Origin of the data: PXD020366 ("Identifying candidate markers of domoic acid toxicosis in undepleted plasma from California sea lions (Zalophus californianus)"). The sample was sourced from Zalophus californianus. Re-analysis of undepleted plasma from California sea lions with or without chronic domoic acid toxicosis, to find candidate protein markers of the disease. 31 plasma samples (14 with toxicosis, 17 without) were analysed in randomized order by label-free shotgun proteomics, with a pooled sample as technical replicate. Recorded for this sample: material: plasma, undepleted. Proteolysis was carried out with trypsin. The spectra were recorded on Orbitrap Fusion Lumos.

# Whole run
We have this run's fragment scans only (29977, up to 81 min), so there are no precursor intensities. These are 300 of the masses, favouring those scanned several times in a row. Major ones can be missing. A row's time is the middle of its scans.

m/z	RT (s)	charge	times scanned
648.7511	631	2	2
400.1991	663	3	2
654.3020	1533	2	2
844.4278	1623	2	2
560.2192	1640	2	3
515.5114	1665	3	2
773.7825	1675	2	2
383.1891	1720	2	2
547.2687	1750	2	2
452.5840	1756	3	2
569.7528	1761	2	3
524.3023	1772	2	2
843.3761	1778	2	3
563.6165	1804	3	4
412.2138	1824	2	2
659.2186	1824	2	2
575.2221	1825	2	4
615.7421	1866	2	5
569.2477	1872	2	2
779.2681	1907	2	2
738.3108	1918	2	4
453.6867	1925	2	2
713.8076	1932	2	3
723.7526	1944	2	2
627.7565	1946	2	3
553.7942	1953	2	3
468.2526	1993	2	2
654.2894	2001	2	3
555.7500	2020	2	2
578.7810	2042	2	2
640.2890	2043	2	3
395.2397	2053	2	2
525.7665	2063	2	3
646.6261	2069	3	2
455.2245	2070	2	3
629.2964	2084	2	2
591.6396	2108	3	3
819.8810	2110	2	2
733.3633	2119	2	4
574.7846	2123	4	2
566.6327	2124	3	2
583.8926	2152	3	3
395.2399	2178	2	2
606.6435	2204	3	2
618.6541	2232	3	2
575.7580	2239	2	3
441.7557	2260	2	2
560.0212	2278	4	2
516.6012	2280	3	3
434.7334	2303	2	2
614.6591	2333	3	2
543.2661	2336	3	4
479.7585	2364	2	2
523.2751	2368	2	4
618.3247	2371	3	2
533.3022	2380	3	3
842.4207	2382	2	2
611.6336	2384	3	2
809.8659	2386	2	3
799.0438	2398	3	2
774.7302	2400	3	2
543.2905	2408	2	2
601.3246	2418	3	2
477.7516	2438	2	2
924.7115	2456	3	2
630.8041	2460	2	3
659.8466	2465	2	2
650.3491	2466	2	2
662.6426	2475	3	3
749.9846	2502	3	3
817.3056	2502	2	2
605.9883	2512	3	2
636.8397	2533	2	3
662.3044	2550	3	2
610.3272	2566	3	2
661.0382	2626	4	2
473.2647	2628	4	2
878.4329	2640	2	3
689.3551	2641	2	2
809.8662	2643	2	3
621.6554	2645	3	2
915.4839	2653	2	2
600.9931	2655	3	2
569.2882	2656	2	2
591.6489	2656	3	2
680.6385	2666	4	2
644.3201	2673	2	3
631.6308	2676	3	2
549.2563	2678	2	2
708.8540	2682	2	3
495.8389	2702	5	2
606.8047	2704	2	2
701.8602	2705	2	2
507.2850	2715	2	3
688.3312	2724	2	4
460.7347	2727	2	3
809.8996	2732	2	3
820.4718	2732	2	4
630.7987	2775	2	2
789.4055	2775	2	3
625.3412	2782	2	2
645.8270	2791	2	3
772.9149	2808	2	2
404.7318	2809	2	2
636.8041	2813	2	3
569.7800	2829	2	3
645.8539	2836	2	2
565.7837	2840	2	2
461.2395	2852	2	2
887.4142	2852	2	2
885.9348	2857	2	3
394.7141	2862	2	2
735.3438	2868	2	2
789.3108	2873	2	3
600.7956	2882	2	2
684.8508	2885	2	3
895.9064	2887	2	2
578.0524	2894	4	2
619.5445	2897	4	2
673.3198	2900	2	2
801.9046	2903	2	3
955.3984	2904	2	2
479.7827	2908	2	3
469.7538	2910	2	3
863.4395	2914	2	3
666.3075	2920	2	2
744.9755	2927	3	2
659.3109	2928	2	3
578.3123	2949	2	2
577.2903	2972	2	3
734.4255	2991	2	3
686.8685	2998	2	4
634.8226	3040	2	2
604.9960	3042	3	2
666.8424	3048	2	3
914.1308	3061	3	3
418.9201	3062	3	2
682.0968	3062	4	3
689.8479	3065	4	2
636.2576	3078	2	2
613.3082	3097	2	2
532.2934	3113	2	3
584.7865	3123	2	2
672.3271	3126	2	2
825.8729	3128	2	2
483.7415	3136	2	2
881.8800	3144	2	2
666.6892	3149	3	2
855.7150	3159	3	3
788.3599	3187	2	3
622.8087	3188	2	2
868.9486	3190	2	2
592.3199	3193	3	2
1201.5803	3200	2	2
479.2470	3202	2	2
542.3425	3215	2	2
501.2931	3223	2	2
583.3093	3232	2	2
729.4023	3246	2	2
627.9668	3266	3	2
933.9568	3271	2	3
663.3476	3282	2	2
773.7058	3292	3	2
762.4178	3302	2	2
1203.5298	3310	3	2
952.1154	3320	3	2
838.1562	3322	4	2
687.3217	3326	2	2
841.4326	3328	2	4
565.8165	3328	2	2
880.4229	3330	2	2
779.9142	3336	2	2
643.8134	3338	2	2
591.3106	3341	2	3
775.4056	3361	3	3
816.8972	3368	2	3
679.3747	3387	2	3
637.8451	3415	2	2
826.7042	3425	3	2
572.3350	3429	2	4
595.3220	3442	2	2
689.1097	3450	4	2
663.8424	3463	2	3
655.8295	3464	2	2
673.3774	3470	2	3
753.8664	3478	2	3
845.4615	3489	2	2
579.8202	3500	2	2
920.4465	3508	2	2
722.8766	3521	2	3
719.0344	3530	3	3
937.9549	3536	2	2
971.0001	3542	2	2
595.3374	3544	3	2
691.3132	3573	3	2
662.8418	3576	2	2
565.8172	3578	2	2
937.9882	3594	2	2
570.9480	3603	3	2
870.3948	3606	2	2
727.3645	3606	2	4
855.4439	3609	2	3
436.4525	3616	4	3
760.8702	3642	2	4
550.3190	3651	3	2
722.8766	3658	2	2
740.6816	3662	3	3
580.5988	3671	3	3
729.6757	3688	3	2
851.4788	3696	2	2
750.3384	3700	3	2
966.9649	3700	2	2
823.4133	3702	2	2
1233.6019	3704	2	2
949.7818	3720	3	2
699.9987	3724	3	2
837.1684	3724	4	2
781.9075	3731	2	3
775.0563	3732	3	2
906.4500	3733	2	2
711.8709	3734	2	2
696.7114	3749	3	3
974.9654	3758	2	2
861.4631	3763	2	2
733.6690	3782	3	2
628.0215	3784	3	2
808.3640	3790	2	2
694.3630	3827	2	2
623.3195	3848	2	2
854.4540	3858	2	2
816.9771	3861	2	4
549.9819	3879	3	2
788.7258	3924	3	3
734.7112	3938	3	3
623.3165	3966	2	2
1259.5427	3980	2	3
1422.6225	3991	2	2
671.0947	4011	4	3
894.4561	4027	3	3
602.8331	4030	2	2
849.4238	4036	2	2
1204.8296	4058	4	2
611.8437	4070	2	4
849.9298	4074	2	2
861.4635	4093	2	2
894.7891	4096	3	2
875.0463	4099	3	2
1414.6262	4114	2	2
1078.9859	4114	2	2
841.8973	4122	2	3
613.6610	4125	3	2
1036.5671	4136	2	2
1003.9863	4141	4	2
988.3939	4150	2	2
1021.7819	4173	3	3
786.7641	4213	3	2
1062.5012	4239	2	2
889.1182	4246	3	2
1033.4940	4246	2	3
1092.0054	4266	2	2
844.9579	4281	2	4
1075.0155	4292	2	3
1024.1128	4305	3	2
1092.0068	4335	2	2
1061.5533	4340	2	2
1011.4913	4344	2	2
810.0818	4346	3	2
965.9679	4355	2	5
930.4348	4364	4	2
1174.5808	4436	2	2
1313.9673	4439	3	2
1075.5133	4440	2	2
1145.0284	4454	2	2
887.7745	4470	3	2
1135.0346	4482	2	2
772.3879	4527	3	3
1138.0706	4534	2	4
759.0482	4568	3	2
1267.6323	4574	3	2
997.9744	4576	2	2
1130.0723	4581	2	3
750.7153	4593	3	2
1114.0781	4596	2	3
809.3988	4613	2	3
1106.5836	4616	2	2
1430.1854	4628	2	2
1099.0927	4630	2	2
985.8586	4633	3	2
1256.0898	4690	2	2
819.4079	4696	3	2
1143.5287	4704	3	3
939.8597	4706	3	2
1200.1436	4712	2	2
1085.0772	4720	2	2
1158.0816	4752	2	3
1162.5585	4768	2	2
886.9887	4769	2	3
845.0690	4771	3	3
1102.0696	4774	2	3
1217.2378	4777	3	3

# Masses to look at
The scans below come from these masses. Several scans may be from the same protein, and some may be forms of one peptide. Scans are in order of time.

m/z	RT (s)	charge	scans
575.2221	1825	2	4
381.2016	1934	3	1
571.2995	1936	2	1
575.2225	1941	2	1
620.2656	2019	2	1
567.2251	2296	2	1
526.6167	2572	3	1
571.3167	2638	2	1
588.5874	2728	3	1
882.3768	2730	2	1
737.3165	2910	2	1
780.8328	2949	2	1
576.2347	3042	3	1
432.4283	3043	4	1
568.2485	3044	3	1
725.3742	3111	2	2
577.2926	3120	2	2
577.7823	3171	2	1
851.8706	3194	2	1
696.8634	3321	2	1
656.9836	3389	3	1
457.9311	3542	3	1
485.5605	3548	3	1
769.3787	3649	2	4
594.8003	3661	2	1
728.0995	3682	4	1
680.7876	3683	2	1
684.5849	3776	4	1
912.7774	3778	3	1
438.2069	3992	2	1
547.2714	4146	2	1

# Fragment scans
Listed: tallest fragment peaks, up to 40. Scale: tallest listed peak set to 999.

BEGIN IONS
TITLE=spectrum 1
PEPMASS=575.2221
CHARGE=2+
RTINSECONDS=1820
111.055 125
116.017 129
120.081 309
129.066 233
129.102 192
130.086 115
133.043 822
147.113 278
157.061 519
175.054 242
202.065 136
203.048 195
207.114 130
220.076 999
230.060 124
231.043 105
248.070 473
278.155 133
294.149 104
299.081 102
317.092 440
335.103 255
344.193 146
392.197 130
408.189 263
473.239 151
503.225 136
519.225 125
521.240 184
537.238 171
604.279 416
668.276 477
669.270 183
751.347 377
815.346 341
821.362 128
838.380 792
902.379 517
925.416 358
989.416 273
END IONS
ID: C(cam)SSFMENM(ox)K [medium] / C(cam)SSFM(ox)ENMK [very low]
Localization is not certain.
Marked peaks, assuming the first: 220.076: a2, 133.043: a1, 838.380: y7-CH4SO, 902.379: y7, 668.276: y5, 248.070: b2, 317.092: b3-H2O, 604.279: y5-CH4SO, 751.347: y6-CH4SO, 925.416: y8-CH4SO, 815.346: y6, 120.081: imm(F), 147.113: y1, 989.416: y8, 408.189: y3, 335.103: b3, 129.102: y1-H2O, 537.238: y4, 473.239: y4-CH4SO, 344.193: y3-CH4SO, 519.225: y4-H2O, 230.060: b2-H2O, 130.086: y1-NH3, 294.149: y2

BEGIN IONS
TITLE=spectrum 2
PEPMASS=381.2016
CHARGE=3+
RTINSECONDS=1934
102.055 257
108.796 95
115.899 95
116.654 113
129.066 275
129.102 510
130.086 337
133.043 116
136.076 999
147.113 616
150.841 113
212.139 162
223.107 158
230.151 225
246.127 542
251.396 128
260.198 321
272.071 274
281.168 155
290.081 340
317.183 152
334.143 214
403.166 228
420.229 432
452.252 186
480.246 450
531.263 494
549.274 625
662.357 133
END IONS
ID: KTSYLEC(cam)IK [high]
Marked peaks: 136.076: imm(Y), 549.274: y4, 147.113: y1, 129.102: y1-H2O, 531.263: y4-H2O, 480.246: b4, 420.229: y3, 290.081: int EC(cam), 130.086: y1-NH3, 260.198: y2, 272.071: int EC(cam)-H2O, 102.055: imm(E), 403.166: int LEC(cam), 230.151: b2, 452.252: a4, 212.139: b2-H2O, 317.183: b3, 662.357: y5, 133.043: imm(C(cam))

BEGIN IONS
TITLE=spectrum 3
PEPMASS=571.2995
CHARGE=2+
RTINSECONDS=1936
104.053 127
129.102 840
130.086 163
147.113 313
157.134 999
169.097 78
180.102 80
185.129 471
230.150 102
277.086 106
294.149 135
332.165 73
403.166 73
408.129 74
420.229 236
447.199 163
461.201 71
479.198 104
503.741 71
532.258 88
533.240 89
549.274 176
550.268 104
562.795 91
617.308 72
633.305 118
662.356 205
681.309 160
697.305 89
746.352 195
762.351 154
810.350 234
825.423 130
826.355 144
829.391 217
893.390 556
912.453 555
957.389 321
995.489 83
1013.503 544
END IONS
Same neutral mass as scan 2, at another charge and at about the same time. The peaks in common include that scan's b2, y1, y3, y4 and y5.
ID: KTSYLEC(cam)IK [high]
Marked peaks: 129.102: y1-H2O, 912.453: y7, 1013.503: y8, 147.113: y1, 420.229: y3, 662.356: y5, 549.274: y4, 130.086: y1-NH3, 825.423: y6, 230.150: b2, 562.795: p-NH3 2+, 995.489: b8, 403.166: int LEC(cam)
Likely also present: ALM(ox)EMQQM(ox)K, charge 2, m/z 571.26; its peaks: 185.129: b2, 294.149: y2, 332.165: b3, 550.268: y4, 681.309: y5, 810.350: y6, 957.389: y7

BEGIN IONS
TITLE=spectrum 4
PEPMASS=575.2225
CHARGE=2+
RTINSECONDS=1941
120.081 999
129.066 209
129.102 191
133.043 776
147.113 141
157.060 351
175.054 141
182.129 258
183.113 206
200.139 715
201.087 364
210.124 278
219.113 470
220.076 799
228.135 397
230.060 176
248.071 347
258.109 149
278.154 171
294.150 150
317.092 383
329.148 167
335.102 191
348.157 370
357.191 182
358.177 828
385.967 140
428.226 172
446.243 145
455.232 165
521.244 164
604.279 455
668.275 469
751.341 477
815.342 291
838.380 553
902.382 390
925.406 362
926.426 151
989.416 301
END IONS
ID: C(cam)SSFM(ox)ENMK [fairly high] / C(cam)SSFMENM(ox)K [very low]
Localization is not certain.
Marked peaks, assuming the first: 120.081: imm(F), 220.076: a2, 133.043: a1, 838.380: y7-CH4SO, 751.341: y6-CH4SO, 668.275: y5, 604.279: y5-CH4SO, 902.382: y7, 317.092: b3-H2O, 925.406: y8-CH4SO, 248.071: b2, 989.416: y8, 815.342: y6, 335.102: b3, 129.102: y1-H2O, 230.060: b2-H2O, 278.154: y2, 521.244: y4, 147.113: y1

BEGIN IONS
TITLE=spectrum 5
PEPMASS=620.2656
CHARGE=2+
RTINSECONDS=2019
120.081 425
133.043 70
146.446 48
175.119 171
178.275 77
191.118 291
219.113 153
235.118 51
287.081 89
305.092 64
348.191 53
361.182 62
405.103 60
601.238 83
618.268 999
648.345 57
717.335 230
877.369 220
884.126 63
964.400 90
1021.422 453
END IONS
ID: FAGSC(cam)VPC(cam)ADR [high]
Marked peaks: 618.268: y5, 1021.422: y9, 120.081: imm(F), 191.118: a2, 717.335: y6, 877.369: y7, 175.119: y1, 219.113: b2, 964.400: y8, 287.081: int GSC(cam)-H2O, 601.238: y5-NH3, 133.043: imm(C(cam)), 305.092: int GSC(cam), 361.182: y3

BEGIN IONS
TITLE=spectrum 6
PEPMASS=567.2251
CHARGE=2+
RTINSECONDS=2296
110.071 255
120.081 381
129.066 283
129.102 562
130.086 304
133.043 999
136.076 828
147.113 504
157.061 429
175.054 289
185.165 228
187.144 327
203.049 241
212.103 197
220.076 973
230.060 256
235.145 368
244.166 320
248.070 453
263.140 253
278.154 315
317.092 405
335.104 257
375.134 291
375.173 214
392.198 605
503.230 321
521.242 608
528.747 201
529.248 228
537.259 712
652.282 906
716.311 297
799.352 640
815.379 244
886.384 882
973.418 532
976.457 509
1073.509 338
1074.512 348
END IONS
Compared with scan 4, the neutral mass is about 15.99 Da lighter. The peaks in common include scan 4's b2, b3, y1, y2 and y4. Moved by the same mass: that scan's y5 to 652.282, y6 to 799.352, y7 to 886.384, y8 to 973.418.
ID: C(cam)SSFMENMK [high]
Marked peaks: 133.043: a1, 220.076: a2, 652.282: y5, 886.384: y7, 799.352: y6, 521.242: y4, 392.198: y3, 129.102: y1-H2O, 973.418: y8, 147.113: y1, 248.070: b2, 317.092: b3-H2O, 120.081: imm(F), 503.230: y4-H2O, 278.154: y2, 130.086: y1-NH3, 375.134: int MEN, 335.104: b3, 230.060: b2-H2O, 375.173: y3-NH3

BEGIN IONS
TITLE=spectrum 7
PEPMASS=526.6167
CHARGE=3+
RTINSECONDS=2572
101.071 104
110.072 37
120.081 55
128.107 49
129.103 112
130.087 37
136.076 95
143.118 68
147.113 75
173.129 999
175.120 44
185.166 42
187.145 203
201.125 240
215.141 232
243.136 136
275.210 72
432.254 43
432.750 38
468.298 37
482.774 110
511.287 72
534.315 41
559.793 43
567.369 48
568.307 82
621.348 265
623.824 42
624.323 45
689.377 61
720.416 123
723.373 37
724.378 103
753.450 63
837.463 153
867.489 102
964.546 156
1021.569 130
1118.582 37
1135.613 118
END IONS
ID: TVLENGPFVSC(cam)VKK [high]
Marked peaks: 173.129: a2, 621.348: y5, 201.125: b2, 215.141: int LE-CO, 964.546: y8, 243.136: int LE, 1021.569: y9, 720.416: y6, 1135.613: y10, 129.103: y1-H2O, 482.774: y8 2+, 867.489: y7, 568.307: y10 2+, 147.113: y1, 275.210: y2, 511.287: y9 2+, 689.377: y12 2+, 120.081: imm(F), 624.323: y11-NH3 2+, 559.793: y10-NH3 2+, 623.824: y11-H2O 2+, 534.315: y4, 130.087: y1-NH3, 1118.582: y10-NH3

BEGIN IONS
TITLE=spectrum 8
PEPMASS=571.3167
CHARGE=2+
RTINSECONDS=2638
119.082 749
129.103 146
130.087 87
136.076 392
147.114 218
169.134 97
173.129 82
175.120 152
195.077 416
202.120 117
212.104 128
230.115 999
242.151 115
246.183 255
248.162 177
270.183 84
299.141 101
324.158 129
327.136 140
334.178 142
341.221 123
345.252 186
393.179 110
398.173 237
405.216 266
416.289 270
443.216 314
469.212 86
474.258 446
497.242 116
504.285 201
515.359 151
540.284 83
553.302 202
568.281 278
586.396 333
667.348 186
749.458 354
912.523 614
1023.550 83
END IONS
ID: TQYYAVAVVK [high]
Marked peaks: 230.115: b2, 912.523: y8, 136.076: imm(Y), 749.458: y7, 586.396: y6, 416.289: y4, 405.216: int YAVA, 246.183: y2, 398.173: int YYA, 147.114: y1, 345.252: y3, 515.359: y5, 129.103: y1-H2O, 334.178: int YAV, 327.136: int YY, 212.104: b2-H2O, 341.221: int AVAV, 202.120: a2, 497.242: int YYAV, 242.151: int AVA, 393.179: b3, 299.141: int YY-CO, 130.087: y1-NH3, 270.183: int VAV, 1023.550: y9-NH3

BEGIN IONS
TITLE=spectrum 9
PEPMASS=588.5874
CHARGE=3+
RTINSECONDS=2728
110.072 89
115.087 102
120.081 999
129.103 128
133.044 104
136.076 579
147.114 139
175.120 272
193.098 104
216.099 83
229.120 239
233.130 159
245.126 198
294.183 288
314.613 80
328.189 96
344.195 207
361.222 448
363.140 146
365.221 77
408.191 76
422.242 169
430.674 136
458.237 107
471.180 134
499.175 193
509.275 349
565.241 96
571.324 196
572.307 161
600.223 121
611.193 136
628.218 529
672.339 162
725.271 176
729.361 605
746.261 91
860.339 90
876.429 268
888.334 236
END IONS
ID: C(cam)SNHEPYFGYSGAFK [high]
Marked peaks: 120.081: imm(F), 729.361: y7, 136.076: imm(Y), 628.218: b5, 509.275: y5, 294.183: y2, 876.429: y8, 888.334: b7, 499.175: b4, 725.271: b6, 422.242: y4, 672.339: y6, 363.140: b6 2+, 147.114: y1, 611.193: b5-NH3, 471.180: a4, 129.103: y1-H2O, 600.223: a5, 133.044: a1, 860.339: a7, 110.072: imm(H), 216.099: int SGA, 314.613: b5 2+, 365.221: y3, 408.191: int PYF

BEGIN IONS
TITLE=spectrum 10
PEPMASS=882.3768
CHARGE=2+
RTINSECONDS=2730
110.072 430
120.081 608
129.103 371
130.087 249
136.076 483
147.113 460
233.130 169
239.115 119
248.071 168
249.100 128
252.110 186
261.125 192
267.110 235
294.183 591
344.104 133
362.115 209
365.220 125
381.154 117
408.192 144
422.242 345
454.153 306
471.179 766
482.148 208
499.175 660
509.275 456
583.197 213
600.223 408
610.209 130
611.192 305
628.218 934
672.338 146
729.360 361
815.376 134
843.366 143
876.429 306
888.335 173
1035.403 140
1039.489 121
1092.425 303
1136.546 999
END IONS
Same neutral mass as scan 9, at another charge and at about the same time. The peaks in common include scan 9's y1, y2, y3, y4, y5, y6, y7 and y8.
ID: C(cam)SNHEPYFGYSGAFK [high]
Marked peaks: 1136.546: y10, 628.218: b5, 471.179: a4, 499.175: b4, 120.081: imm(F), 294.183: y2, 136.076: imm(Y), 147.113: y1, 509.275: y5, 110.072: imm(H), 600.223: a5, 129.103: y1-H2O, 729.360: y7, 422.242: y4, 876.429: y8, 611.192: b5-NH3, 1092.425: b9, 130.087: y1-NH3, 267.110: int HE, 362.115: b3, 482.148: b4-NH3, 261.125: int PY, 252.110: int NH, 888.335: b7, 233.130: int PY-CO, 248.071: b2, 672.338: y6, 408.192: int PYF, 1035.403: b8, 344.104: b3-H2O, 610.209: b5-H2O, 249.100: int HE-H2O, 365.220: y3, 1039.489: y9, 239.115: int HE-CO, 381.154: int NHE

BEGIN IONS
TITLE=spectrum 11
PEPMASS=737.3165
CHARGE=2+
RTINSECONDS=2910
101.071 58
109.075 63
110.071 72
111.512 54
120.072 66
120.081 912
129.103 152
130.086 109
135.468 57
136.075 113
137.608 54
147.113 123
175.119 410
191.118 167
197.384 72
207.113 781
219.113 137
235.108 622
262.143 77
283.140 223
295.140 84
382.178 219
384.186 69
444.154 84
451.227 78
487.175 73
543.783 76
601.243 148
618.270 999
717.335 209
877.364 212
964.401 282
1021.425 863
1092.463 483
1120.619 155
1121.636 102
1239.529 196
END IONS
Compared with scan 5, the neutral mass is about 234.10 Da heavier. The peaks in common include scan 5's y1, y5, y6, y7, y8 and y9.
ID: SFFAGSC(cam)VPC(cam)ADR [high]
Marked peaks: 618.270: y5, 120.081: imm(F), 1021.425: y9, 207.113: a2, 235.108: b2, 1092.463: y10, 175.119: y1, 964.401: y8, 382.178: b3, 877.364: y7, 717.335: y6, 1239.529: y11, 191.118: int FA-CO, 601.243: y5-NH3, 219.113: int FA, 444.154: int PC(cam)AD

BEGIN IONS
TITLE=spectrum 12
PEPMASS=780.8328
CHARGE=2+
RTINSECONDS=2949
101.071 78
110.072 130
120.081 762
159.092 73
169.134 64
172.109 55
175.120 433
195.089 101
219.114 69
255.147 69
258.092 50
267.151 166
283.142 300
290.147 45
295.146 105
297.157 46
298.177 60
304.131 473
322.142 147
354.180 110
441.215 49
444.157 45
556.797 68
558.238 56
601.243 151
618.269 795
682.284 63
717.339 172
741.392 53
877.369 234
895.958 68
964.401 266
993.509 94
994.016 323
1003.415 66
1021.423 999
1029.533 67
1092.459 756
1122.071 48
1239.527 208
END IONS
Relative to scan 11, this peptide measures about 87.03 Da heavier. Recurring here: scan 11's y1, y5, y6, y7, y8, y9, y10 and y11. Shifted by that mass: that scan's b2 to 322.142 (b3 here).
ID: SSFFAGSC(cam)VPC(cam)ADR [high]
Marked peaks: 1021.423: y9, 618.269: y5, 120.081: imm(F), 1092.459: y10, 304.131: b3-H2O, 175.120: y1, 964.401: y8, 877.369: y7, 1239.527: y11, 717.339: y6, 267.151: int FF-CO, 601.243: y5-NH3, 322.142: b3, 295.146: int FF, 219.114: int FA, 1003.415: y9-H2O, 258.092: int PC(cam), 444.157: int PC(cam)AD, 290.147: y2

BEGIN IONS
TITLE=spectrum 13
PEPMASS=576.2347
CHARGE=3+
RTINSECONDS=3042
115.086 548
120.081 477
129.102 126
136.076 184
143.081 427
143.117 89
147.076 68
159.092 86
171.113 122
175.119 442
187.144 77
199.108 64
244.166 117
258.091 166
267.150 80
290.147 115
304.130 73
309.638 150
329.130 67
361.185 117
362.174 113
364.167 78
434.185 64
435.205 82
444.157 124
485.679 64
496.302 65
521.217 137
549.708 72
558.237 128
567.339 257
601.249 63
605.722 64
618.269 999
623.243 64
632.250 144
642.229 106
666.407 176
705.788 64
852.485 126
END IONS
ID: no reliable match

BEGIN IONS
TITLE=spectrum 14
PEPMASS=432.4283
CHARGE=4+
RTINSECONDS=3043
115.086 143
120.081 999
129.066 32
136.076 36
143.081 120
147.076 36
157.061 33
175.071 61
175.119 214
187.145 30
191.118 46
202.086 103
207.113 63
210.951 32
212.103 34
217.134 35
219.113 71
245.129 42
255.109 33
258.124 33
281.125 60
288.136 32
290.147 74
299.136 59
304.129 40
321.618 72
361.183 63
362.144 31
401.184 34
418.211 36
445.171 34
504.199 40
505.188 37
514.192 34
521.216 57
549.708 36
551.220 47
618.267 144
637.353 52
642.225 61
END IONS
ID: none found

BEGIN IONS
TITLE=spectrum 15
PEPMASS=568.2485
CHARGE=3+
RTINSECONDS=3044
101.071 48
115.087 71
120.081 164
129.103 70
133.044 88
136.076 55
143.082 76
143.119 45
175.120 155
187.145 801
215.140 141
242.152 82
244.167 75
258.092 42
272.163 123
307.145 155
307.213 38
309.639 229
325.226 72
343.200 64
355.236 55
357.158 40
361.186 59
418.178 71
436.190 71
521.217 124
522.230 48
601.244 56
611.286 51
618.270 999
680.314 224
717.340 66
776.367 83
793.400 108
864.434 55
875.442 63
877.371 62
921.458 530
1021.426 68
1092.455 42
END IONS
Compared with scan 12, the neutral mass is about 142.07 Da heavier. Shared peaks include that scan's y1, y5, y6, y7, y9 and y10.
ID: AASSFFAGSC(cam)VPC(cam)ADR [high]
Marked peaks: 618.270: y5, 309.639: y5 2+, 120.081: imm(F), 175.120: y1, 521.217: y4, 133.044: imm(C(cam)), 143.082: b2, 115.087: a2, 1021.426: y9, 717.340: y6, 877.371: y7, 361.186: y3, 601.244: y5-NH3, 611.286: b6, 258.092: int PC(cam), 1092.455: y10, 357.158: int C(cam)VP

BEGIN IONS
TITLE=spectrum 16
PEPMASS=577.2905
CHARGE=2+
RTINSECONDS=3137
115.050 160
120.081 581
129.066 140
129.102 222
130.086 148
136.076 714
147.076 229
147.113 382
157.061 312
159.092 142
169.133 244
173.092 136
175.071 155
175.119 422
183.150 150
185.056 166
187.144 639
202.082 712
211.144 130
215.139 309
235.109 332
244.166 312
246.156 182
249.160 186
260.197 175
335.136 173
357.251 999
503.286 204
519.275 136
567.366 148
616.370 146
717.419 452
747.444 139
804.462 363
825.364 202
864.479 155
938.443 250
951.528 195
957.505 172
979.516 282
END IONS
ID: SSDFTLNELK [high]
Marked peaks: 120.081: imm(F), 717.419: y6, 147.113: y1, 157.061: b2-H2O, 979.516: y8, 147.076: a2, 129.102: y1-H2O, 503.286: y4, 260.197: y2, 175.071: b2, 864.479: y7, 130.086: y1-NH3, 616.370: y5

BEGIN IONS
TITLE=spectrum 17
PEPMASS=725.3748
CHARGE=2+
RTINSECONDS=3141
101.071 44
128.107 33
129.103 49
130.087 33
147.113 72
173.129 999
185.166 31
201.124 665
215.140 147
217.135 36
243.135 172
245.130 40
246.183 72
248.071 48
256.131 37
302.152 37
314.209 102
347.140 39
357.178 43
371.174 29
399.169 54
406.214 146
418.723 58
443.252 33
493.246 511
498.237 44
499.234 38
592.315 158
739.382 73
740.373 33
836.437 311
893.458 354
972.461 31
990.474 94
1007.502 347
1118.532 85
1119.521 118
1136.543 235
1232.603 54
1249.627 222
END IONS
Relative to scan 7, this peptide measures about 128.09 Da lighter. Shared peaks include that scan's b2 and y1. Shifted by that mass: scan 7's y4 to 406.214 (y3 here), y5 to 493.246 (y4 here), y6 to 592.315 (y5 here), y7 to 739.382 (y6 here), y8 to 836.437 (y7 here).
ID: TVLENGPFVSC(cam)VK [high]
Marked peaks: 173.129: a2, 201.124: b2, 493.246: y4, 893.458: y8, 1007.502: y9, 836.437: y7, 1136.543: y10, 1249.627: y11, 243.135: int LE, 592.315: y5, 215.140: int LE-CO, 406.214: y3, 1119.521: y10-NH3, 314.209: b3, 990.474: y9-NH3, 1118.532: y10-H2O, 739.382: y6, 147.113: y1, 246.183: y2, 418.723: y7 2+, 1232.603: y11-NH3, 129.103: y1-H2O, 248.071: int SC(cam), 357.178: int LEN, 245.130: int PF, 347.140: int VSC(cam), 302.152: int GPF, 217.135: int PF-CO, 443.252: b4, 130.087: y1-NH3

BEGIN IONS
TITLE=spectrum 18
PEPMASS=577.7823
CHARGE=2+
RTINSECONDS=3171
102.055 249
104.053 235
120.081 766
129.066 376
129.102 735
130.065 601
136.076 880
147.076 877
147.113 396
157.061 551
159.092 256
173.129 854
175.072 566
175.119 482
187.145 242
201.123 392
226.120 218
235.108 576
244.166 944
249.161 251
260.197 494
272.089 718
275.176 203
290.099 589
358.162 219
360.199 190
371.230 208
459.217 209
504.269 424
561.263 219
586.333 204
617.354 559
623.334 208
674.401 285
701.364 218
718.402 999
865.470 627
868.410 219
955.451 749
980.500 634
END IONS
Against scan 16, this peptide measures about 0.98 Da heavier. Shared peaks include scan 16's b2, y1 and y2. Shifted by that mass: scan 16's y4 to 504.269, y5 to 617.354, y6 to 718.402, y7 to 865.470, y8 to 980.500.
ID: SSDFTLN(deam)ELK [high]
Marked peaks: 718.402: y6, 147.076: a2, 120.081: imm(F), 129.102: y1-H2O, 272.089: b3-H2O, 980.500: y8, 865.470: y7, 290.099: b3, 175.072: b2, 617.354: y5, 157.061: b2-H2O, 260.197: y2, 504.269: y4, 147.113: y1, 102.055: imm(E), 358.162: int LN(deam)E, 701.364: y6-NH3, 371.230: y3-H2O

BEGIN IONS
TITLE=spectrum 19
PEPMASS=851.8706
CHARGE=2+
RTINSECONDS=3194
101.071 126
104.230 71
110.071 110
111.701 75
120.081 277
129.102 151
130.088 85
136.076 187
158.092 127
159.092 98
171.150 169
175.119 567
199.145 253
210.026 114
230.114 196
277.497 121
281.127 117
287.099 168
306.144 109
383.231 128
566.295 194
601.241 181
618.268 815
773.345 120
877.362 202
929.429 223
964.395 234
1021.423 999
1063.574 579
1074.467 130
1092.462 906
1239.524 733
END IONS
Same neutral mass as scan 15, at another charge, but 2 min later. Shared peaks include that scan's y1, y5, y7, y9 and y10.
ID: AASSFFAGSC(cam)VPC(cam)ADR [high]
Marked peaks: 1021.423: y9, 1092.462: y10, 618.268: y5, 1239.524: y11, 175.119: y1, 120.081: imm(F), 964.395: y8, 877.362: y7, 230.114: b3, 601.241: y5-NH3, 158.092: y1-NH3

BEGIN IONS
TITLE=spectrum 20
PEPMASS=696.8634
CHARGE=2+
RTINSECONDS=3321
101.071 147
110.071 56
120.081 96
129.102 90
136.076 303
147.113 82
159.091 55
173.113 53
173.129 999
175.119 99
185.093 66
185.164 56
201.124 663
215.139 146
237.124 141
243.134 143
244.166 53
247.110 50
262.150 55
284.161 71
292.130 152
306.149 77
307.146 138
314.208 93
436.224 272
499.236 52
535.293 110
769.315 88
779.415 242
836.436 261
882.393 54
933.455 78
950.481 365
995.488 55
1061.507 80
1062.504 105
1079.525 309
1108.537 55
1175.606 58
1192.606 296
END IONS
Relative to scan 17, the neutral mass is about 57.02 Da lighter. The peaks in common include that scan's b2, b3 and y1. Moved by the same mass: scan 17's y4 to 436.224, y5 to 535.293, y7 to 779.415, y8 to 836.436, y9 to 950.481.
ID: TVLENGPFVSCVK [high]
Marked peaks: 173.129: a2, 201.124: b2, 950.481: y9, 1079.525: y10, 1192.606: y11, 436.224: y4, 836.436: y8, 779.415: y7, 215.139: int LE-CO, 243.134: int LE, 535.293: y5, 1062.504: y10-NH3, 120.081: imm(F), 314.208: b3, 129.102: y1-H2O, 147.113: y1, 1061.507: y10-H2O, 933.455: y9-NH3

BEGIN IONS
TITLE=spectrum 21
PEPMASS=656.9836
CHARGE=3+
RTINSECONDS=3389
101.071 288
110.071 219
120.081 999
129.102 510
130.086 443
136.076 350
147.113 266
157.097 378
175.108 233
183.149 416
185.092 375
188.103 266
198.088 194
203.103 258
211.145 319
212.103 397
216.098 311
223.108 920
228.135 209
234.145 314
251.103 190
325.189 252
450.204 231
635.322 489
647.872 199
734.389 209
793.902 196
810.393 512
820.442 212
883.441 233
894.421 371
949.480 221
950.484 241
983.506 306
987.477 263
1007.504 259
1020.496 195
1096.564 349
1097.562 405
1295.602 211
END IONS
ID: TTFPNLC(cam)QLC(cam)VGKGMDK [high]
Marked peaks: 120.081: imm(F), 810.393: y14 2+, 129.102: y1-H2O, 635.322: y6, 130.086: y1-NH3, 185.092: b2-H2O, 894.421: y8, 101.071: imm(Q), 147.113: y1, 1007.504: y9, 203.103: b2, 325.189: int PNL, 175.108: a2, 450.204: y4, 1295.602: y11, 734.389: y7

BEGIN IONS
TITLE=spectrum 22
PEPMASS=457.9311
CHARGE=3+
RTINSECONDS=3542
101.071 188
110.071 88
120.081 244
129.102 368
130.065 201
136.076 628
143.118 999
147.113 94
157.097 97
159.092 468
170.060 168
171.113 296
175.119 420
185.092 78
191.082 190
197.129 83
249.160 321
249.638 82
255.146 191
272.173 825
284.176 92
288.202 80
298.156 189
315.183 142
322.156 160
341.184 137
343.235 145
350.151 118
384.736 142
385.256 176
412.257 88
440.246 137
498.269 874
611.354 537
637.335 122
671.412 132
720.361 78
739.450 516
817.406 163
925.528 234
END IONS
ID: GLLYWKLPEPR [high]
Marked peaks: 143.118: a2, 498.269: y4, 272.173: y2, 136.076: imm(Y), 611.354: y5, 739.450: y6, 159.092: imm(W), 175.119: y1, 171.113: b2, 925.528: y7, 255.146: y2-NH3, 322.156: int YW-CO, 315.183: int WK, 350.151: int YW, 249.638: y4 2+

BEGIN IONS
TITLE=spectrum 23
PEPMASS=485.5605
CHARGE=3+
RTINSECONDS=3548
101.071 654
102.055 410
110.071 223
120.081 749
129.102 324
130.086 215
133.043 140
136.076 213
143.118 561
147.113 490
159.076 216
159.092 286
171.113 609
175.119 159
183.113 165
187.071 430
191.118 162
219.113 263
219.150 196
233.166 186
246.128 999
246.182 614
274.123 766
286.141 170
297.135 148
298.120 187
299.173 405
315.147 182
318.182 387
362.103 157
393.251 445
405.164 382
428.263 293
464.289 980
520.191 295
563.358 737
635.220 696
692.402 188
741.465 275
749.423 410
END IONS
ID: C(cam)LMDDAGEVAFVK [high]
Marked peaks: 246.128: a2, 464.289: y4, 274.123: b2, 120.081: imm(F), 563.358: y5, 635.220: b5, 246.182: y2, 171.113: int VA, 143.118: int VA-CO, 147.113: y1, 393.251: y3, 187.071: int DA, 102.055: imm(E), 749.423: y7, 318.182: int VAF, 405.164: b3, 129.102: y1-H2O, 520.191: b4, 219.113: int AF, 159.076: int DA-CO, 130.086: y1-NH3, 692.402: y6, 286.141: int GEV, 191.118: int AF-CO, 362.103: int MDD, 133.043: a1

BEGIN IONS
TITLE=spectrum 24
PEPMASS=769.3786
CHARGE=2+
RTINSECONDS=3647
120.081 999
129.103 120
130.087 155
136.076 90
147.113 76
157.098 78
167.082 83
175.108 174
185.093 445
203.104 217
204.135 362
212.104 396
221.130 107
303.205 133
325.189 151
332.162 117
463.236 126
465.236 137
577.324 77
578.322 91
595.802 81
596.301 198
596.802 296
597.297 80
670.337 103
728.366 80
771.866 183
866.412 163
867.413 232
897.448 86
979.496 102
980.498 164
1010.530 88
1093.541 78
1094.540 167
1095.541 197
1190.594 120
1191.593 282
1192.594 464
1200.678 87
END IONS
Compared with scan 21, the neutral mass is about 431.19 Da lighter. Shared peaks include scan 21's b2 and y1. Shifted by that mass: scan 21's y6 to 204.135 (y2 here), y7 to 303.205 (y3 here), y8 to 463.236 (y4 here).
ID: TTFPNLC(cam)QLC(cam)VGK [fairly high]
Marked peaks: 120.081: imm(F), 185.093: b2-H2O, 204.135: y2, 203.104: b2, 175.108: a2, 130.087: y1-NH3, 325.189: int PNL, 303.205: y3, 463.236: y4, 129.103: y1-H2O, 332.162: b3-H2O, 147.113: y1

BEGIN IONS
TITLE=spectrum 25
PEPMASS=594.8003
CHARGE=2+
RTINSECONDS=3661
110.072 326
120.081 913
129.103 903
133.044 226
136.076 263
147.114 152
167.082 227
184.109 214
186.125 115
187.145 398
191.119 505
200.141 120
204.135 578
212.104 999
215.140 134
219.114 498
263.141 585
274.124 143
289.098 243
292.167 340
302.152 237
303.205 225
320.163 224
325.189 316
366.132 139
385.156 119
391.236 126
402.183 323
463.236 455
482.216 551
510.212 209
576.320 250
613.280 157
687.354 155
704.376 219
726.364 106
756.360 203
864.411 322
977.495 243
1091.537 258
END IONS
Against scan 24, this peptide measures about 349.16 Da lighter. Shared peaks include scan 24's y1, y2, y3 and y4.
ID: PNLC(cam)QLC(cam)VGK [fairly high]
Marked peaks: 212.104: b2, 129.103: y1-H2O, 204.135: y2, 463.236: y4, 402.183: int LC(cam)Q, 864.411: y7, 325.189: b3, 1091.537: y9, 576.320: y5, 977.495: y8, 133.044: imm(C(cam)), 303.205: y3, 704.376: y6, 184.109: a2, 613.280: b5, 687.354: y6-NH3, 147.114: y1, 186.125: y2-H2O, 726.364: b6

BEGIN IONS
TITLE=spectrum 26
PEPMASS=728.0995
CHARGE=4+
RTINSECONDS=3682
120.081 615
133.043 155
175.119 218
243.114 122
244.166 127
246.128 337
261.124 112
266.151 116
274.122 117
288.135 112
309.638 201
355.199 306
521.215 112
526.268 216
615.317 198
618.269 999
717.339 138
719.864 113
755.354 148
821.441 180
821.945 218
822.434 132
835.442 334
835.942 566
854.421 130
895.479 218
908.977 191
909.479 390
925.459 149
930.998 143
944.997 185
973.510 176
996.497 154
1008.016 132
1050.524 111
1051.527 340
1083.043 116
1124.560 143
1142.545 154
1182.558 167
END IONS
ID: LPEPRESLQRAASSFFAGSC(cam)VPC(cam)ADR with an M+1 precursor [very low] / LPEPRESLQ(deam)RAASSFFAGSC(cam)VPC(cam)ADR [very low]
The 1 Da shift has two readings: isotope or deamidation.
Marked peaks, assuming the first: 618.269: y5, 120.081: imm(F), 835.942: b15 2+ M+1, 909.479: b16 2+ M+1, 835.442: b15 2+, 175.119: y1, 309.638: y5 2+, 908.977: b16 2+, 133.043: imm(C(cam)), 717.339: y6, 1008.016: b19-NH3 2+, 521.215: y4

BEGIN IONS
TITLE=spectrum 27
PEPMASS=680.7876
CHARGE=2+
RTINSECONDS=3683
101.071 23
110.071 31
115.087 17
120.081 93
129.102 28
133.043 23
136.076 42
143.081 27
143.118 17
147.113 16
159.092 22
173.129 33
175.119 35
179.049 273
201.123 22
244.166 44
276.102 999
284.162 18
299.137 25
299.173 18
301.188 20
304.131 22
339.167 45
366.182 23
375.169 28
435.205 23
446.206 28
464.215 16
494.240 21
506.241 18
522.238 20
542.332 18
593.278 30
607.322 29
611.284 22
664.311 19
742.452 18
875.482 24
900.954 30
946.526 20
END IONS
Compared with scan 15, the neutral mass is about 342.16 Da lighter. Recurring here: scan 15's b2 and b6. Moved by the same mass: that scan's y4 to 179.049 (y1 here), y5 to 276.102 (y2 here), y6 to 375.169 (y3 here).
ID: AASSFFAGSC(cam)VPC(cam) [high]
Marked peaks: 276.102: y2, 179.049: y1, 120.081: imm(F), 593.278: b6-H2O, 375.169: y3, 446.206: b5-H2O, 143.081: b2, 299.137: b4-H2O, 133.043: imm(C(cam)), 366.182: int FFA, 611.284: b6, 664.311: b7-H2O, 115.087: a2, 464.215: b5

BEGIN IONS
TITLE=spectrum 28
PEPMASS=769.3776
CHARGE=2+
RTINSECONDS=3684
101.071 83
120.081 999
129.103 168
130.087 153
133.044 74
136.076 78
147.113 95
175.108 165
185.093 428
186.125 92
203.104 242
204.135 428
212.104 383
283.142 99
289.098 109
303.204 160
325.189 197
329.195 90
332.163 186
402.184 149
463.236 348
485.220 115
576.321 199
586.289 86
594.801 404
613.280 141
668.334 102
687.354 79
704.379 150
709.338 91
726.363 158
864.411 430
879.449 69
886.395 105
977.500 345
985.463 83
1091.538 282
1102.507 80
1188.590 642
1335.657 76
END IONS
The same precursor as scan 24. The peaks in common include that scan's b2, y1, y2, y3 and y4.
ID: TTFPNLC(cam)QLC(cam)VGK [high]
Marked peaks: 120.081: imm(F), 1188.590: y10, 864.411: y7, 204.135: y2, 185.093: b2-H2O, 594.801: y10 2+, 212.104: int PN, 463.236: y4, 977.500: y8, 1091.538: y9, 203.104: b2, 576.321: y5, 325.189: int PNL, 332.163: b3-H2O, 129.103: y1-H2O, 175.108: a2, 303.204: y3, 726.363: int PNLC(cam)QL, 130.087: y1-NH3, 704.379: y6, 402.184: int LC(cam)Q, 613.280: int PNLC(cam)Q, 485.220: int PNLC(cam), 289.098: int C(cam)Q, 668.334: y11 2+, 147.113: y1, 186.125: y2-H2O, 586.289: y10-NH3 2+, 101.071: imm(Q), 687.354: y6-NH3, 1335.657: y11, 133.044: imm(C(cam))

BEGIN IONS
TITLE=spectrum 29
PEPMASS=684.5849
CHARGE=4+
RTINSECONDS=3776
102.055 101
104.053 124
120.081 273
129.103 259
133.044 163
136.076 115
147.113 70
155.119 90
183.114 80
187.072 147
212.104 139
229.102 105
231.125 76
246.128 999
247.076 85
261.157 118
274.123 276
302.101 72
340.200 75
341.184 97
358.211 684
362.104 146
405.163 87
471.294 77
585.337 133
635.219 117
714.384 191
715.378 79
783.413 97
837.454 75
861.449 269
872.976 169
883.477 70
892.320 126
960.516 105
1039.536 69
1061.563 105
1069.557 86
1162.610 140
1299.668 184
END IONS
Against scan 23, the neutral mass is about 1280.65 Da heavier. The peaks in common include that scan's b2, b3, b5 and y1.
ID: C(cam)LMDDAGEVAFVKHTTVFENLPNK [high]
Marked peaks: 246.128: a2, 358.211: y3, 274.123: b2, 120.081: imm(F), 861.449: y7, 129.103: y1-H2O, 714.384: y6, 1299.668: y11, 872.976: y15 2+, 133.044: a1, 187.072: int DA, 362.104: int MDD, 1162.610: y10, 212.104: int PN, 585.337: y5, 892.320: b8, 104.053: imm(M), 261.157: y2, 635.219: b5, 960.516: y8, 1061.563: y9, 102.055: imm(E), 341.184: y3-NH3, 405.163: b3, 247.076: int MD, 471.294: y4, 837.454: y14 2+, 340.200: y3-H2O, 302.101: int DDA, 147.113: y1

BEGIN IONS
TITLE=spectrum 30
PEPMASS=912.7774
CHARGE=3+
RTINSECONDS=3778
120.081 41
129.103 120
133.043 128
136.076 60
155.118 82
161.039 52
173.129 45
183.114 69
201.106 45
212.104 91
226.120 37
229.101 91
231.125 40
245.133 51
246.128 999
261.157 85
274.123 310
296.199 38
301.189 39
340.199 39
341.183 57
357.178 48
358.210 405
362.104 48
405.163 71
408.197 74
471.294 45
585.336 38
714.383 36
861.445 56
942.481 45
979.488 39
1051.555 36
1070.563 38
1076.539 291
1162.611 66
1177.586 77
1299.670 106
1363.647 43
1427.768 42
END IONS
ID: C(cam)LMDDAGEVAFVKHTTVFENLPNK with an M+1 precursor [fairly high]
Marked peaks: 246.128: a2, 358.210: y3, 274.123: b2, 133.043: a1, 129.103: y1-H2O, 1299.670: y11, 212.104: int PN, 261.157: y2, 405.163: b3, 1162.611: y10, 341.183: y3-NH3, 861.445: y7, 245.133: int LM, 362.104: int MDD, 357.178: int ENL, 471.294: y4, 1427.768: y12, 120.081: imm(F), 340.199: y3-H2O, 585.336: y5, 714.383: y6

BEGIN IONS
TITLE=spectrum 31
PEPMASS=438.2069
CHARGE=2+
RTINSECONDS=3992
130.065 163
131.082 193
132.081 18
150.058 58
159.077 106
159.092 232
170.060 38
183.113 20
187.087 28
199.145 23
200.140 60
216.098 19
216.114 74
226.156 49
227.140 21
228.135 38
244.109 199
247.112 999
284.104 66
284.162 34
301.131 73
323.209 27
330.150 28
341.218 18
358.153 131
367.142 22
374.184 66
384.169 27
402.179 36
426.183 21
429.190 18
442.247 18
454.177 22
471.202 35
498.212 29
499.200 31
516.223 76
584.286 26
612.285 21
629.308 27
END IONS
ID: SAGWNIPM [high]
Marked peaks: 247.112: y2, 159.092: imm(W), 244.109: int GW, 131.082: a2, 358.153: int GWN, 159.077: b2, 516.223: b5, 216.114: int GW-CO, 301.131: int WN, 374.184: a4, 200.140: int NI-CO, 150.058: y1, 228.135: int NI, 402.179: b4, 499.200: b5-NH3, 498.212: b5-H2O, 384.169: b4-H2O, 629.308: b6, 612.285: b6-NH3, 216.098: b3, 429.190: int AGWN

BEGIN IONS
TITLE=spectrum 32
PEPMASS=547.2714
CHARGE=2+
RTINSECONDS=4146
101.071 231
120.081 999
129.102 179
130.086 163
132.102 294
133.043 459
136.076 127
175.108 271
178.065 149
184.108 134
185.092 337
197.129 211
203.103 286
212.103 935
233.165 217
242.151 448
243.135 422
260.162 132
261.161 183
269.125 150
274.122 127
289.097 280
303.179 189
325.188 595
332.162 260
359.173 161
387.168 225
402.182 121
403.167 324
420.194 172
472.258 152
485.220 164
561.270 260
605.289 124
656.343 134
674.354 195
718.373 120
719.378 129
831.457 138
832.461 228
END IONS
Compared with scan 28, this peptide measures about 444.21 Da lighter. Recurring here: that scan's b2. Shifted by that mass: that scan's y6 to 260.162 (y2 here), y7 to 420.194 (y3 here).
ID: TTFPNLC(cam)QL [high]
Marked peaks: 120.081: imm(F), 325.188: int PNL, 133.043: imm(C(cam)), 242.151: y2-H2O, 243.135: y2-NH3, 185.092: b2-H2O, 403.167: y3-NH3, 132.102: y1, 203.103: b2, 175.108: a2, 561.270: b5, 332.162: b3-H2O, 101.071: imm(Q), 674.354: b6, 420.194: y3, 485.220: int PNLC(cam), 359.173: int FPN, 472.258: int FPNL, 656.343: b6-H2O, 260.162: y2, 402.182: y3-H2O

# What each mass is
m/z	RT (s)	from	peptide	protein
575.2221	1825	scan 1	C(cam)SSFMENM(ox)K (site uncertain)	Serotransferrin (A0A6J2CBT6)
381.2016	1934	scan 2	KTSYLEC(cam)IK	Serotransferrin (A0A6J2CBT6)
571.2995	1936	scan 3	KTSYLEC(cam)IK	Serotransferrin (A0A6J2CBT6)
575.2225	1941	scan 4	C(cam)SSFM(ox)ENMK (site uncertain)	Serotransferrin (A0A6J2CBT6)
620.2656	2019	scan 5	FAGSC(cam)VPC(cam)ADR	Serotransferrin (A0A6J2CBT6)
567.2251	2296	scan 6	C(cam)SSFMENMK	Serotransferrin (A0A6J2CBT6)
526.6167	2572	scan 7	TVLENGPFVSC(cam)VKK	Serotransferrin (A0A6J2CBT6)
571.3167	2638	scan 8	TQYYAVAVVK	Serotransferrin (A0A6J2CBT6)
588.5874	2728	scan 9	C(cam)SNHEPYFGYSGAFK	Serotransferrin (A0A6J2CBT6)
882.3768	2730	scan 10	C(cam)SNHEPYFGYSGAFK	Serotransferrin (A0A6J2CBT6)
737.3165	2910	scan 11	SFFAGSC(cam)VPC(cam)ADR	Serotransferrin (A0A6J2CBT6)
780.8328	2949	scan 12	SSFFAGSC(cam)VPC(cam)ADR	Serotransferrin (A0A6J2CBT6)
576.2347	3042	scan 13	not assigned	-
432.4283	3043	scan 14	not assigned	-
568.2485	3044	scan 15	AASSFFAGSC(cam)VPC(cam)ADR	Serotransferrin (A0A6J2CBT6)
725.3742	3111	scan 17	TVLENGPFVSC(cam)VK	Serotransferrin (A0A6J2CBT6)
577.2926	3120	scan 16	SSDFTLNELK	Serotransferrin (A0A6J2CBT6)
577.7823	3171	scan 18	SSDFTLN(deam)ELK	Serotransferrin (A0A6J2CBT6)
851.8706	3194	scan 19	AASSFFAGSC(cam)VPC(cam)ADR	Serotransferrin (A0A6J2CBT6)
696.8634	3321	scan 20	TVLENGPFVSCVK	Serotransferrin (A0A6J2CBT6)
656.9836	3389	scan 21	TTFPNLC(cam)QLC(cam)VGKGMDK	Serotransferrin (A0A6J2CBT6)
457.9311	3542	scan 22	GLLYWKLPEPR	Serotransferrin (A0A6J2CBT6)
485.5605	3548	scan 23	C(cam)LMDDAGEVAFVK	Serotransferrin (A0A6J2CBT6)
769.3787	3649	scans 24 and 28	TTFPNLC(cam)QLC(cam)VGK	Serotransferrin (A0A6J2CBT6)
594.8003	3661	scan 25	PNLC(cam)QLC(cam)VGK	Serotransferrin (A0A6J2CBT6)
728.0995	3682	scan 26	LPEPRESLQRAASSFFAGSC(cam)VPC(cam)ADR with an M+1 precursor (only a guess)	Serotransferrin (A0A6J2CBT6), if the peptide is right
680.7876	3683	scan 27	AASSFFAGSC(cam)VPC(cam)	Serotransferrin (A0A6J2CBT6)
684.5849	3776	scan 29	C(cam)LMDDAGEVAFVKHTTVFENLPNK	Serotransferrin (A0A6J2CBT6)
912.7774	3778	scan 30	C(cam)LMDDAGEVAFVKHTTVFENLPNK with an M+1 precursor	Serotransferrin (A0A6J2CBT6)
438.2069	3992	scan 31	SAGWNIPM	Serotransferrin (A0A6J2CBT6)
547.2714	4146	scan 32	TTFPNLC(cam)QL	Serotransferrin (A0A6J2CBT6)

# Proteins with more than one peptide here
- Scans 1, 2, 3, 4, 5, 6, 7, 8, 9, 10, 11, 12, 15, 16, 17, 18, 19, 20, 21, 22, 23, 24, 25, 27, 28, 29, 30, 31 and 32: 20 peptides of Serotransferrin (LOC113916747, A0A6J2CBT6). These scans cover residues 39-69, 112-121, 123-132, 144-162, 168-200 and 203-241 of its 1006 residues. Scan 26 may belong here too.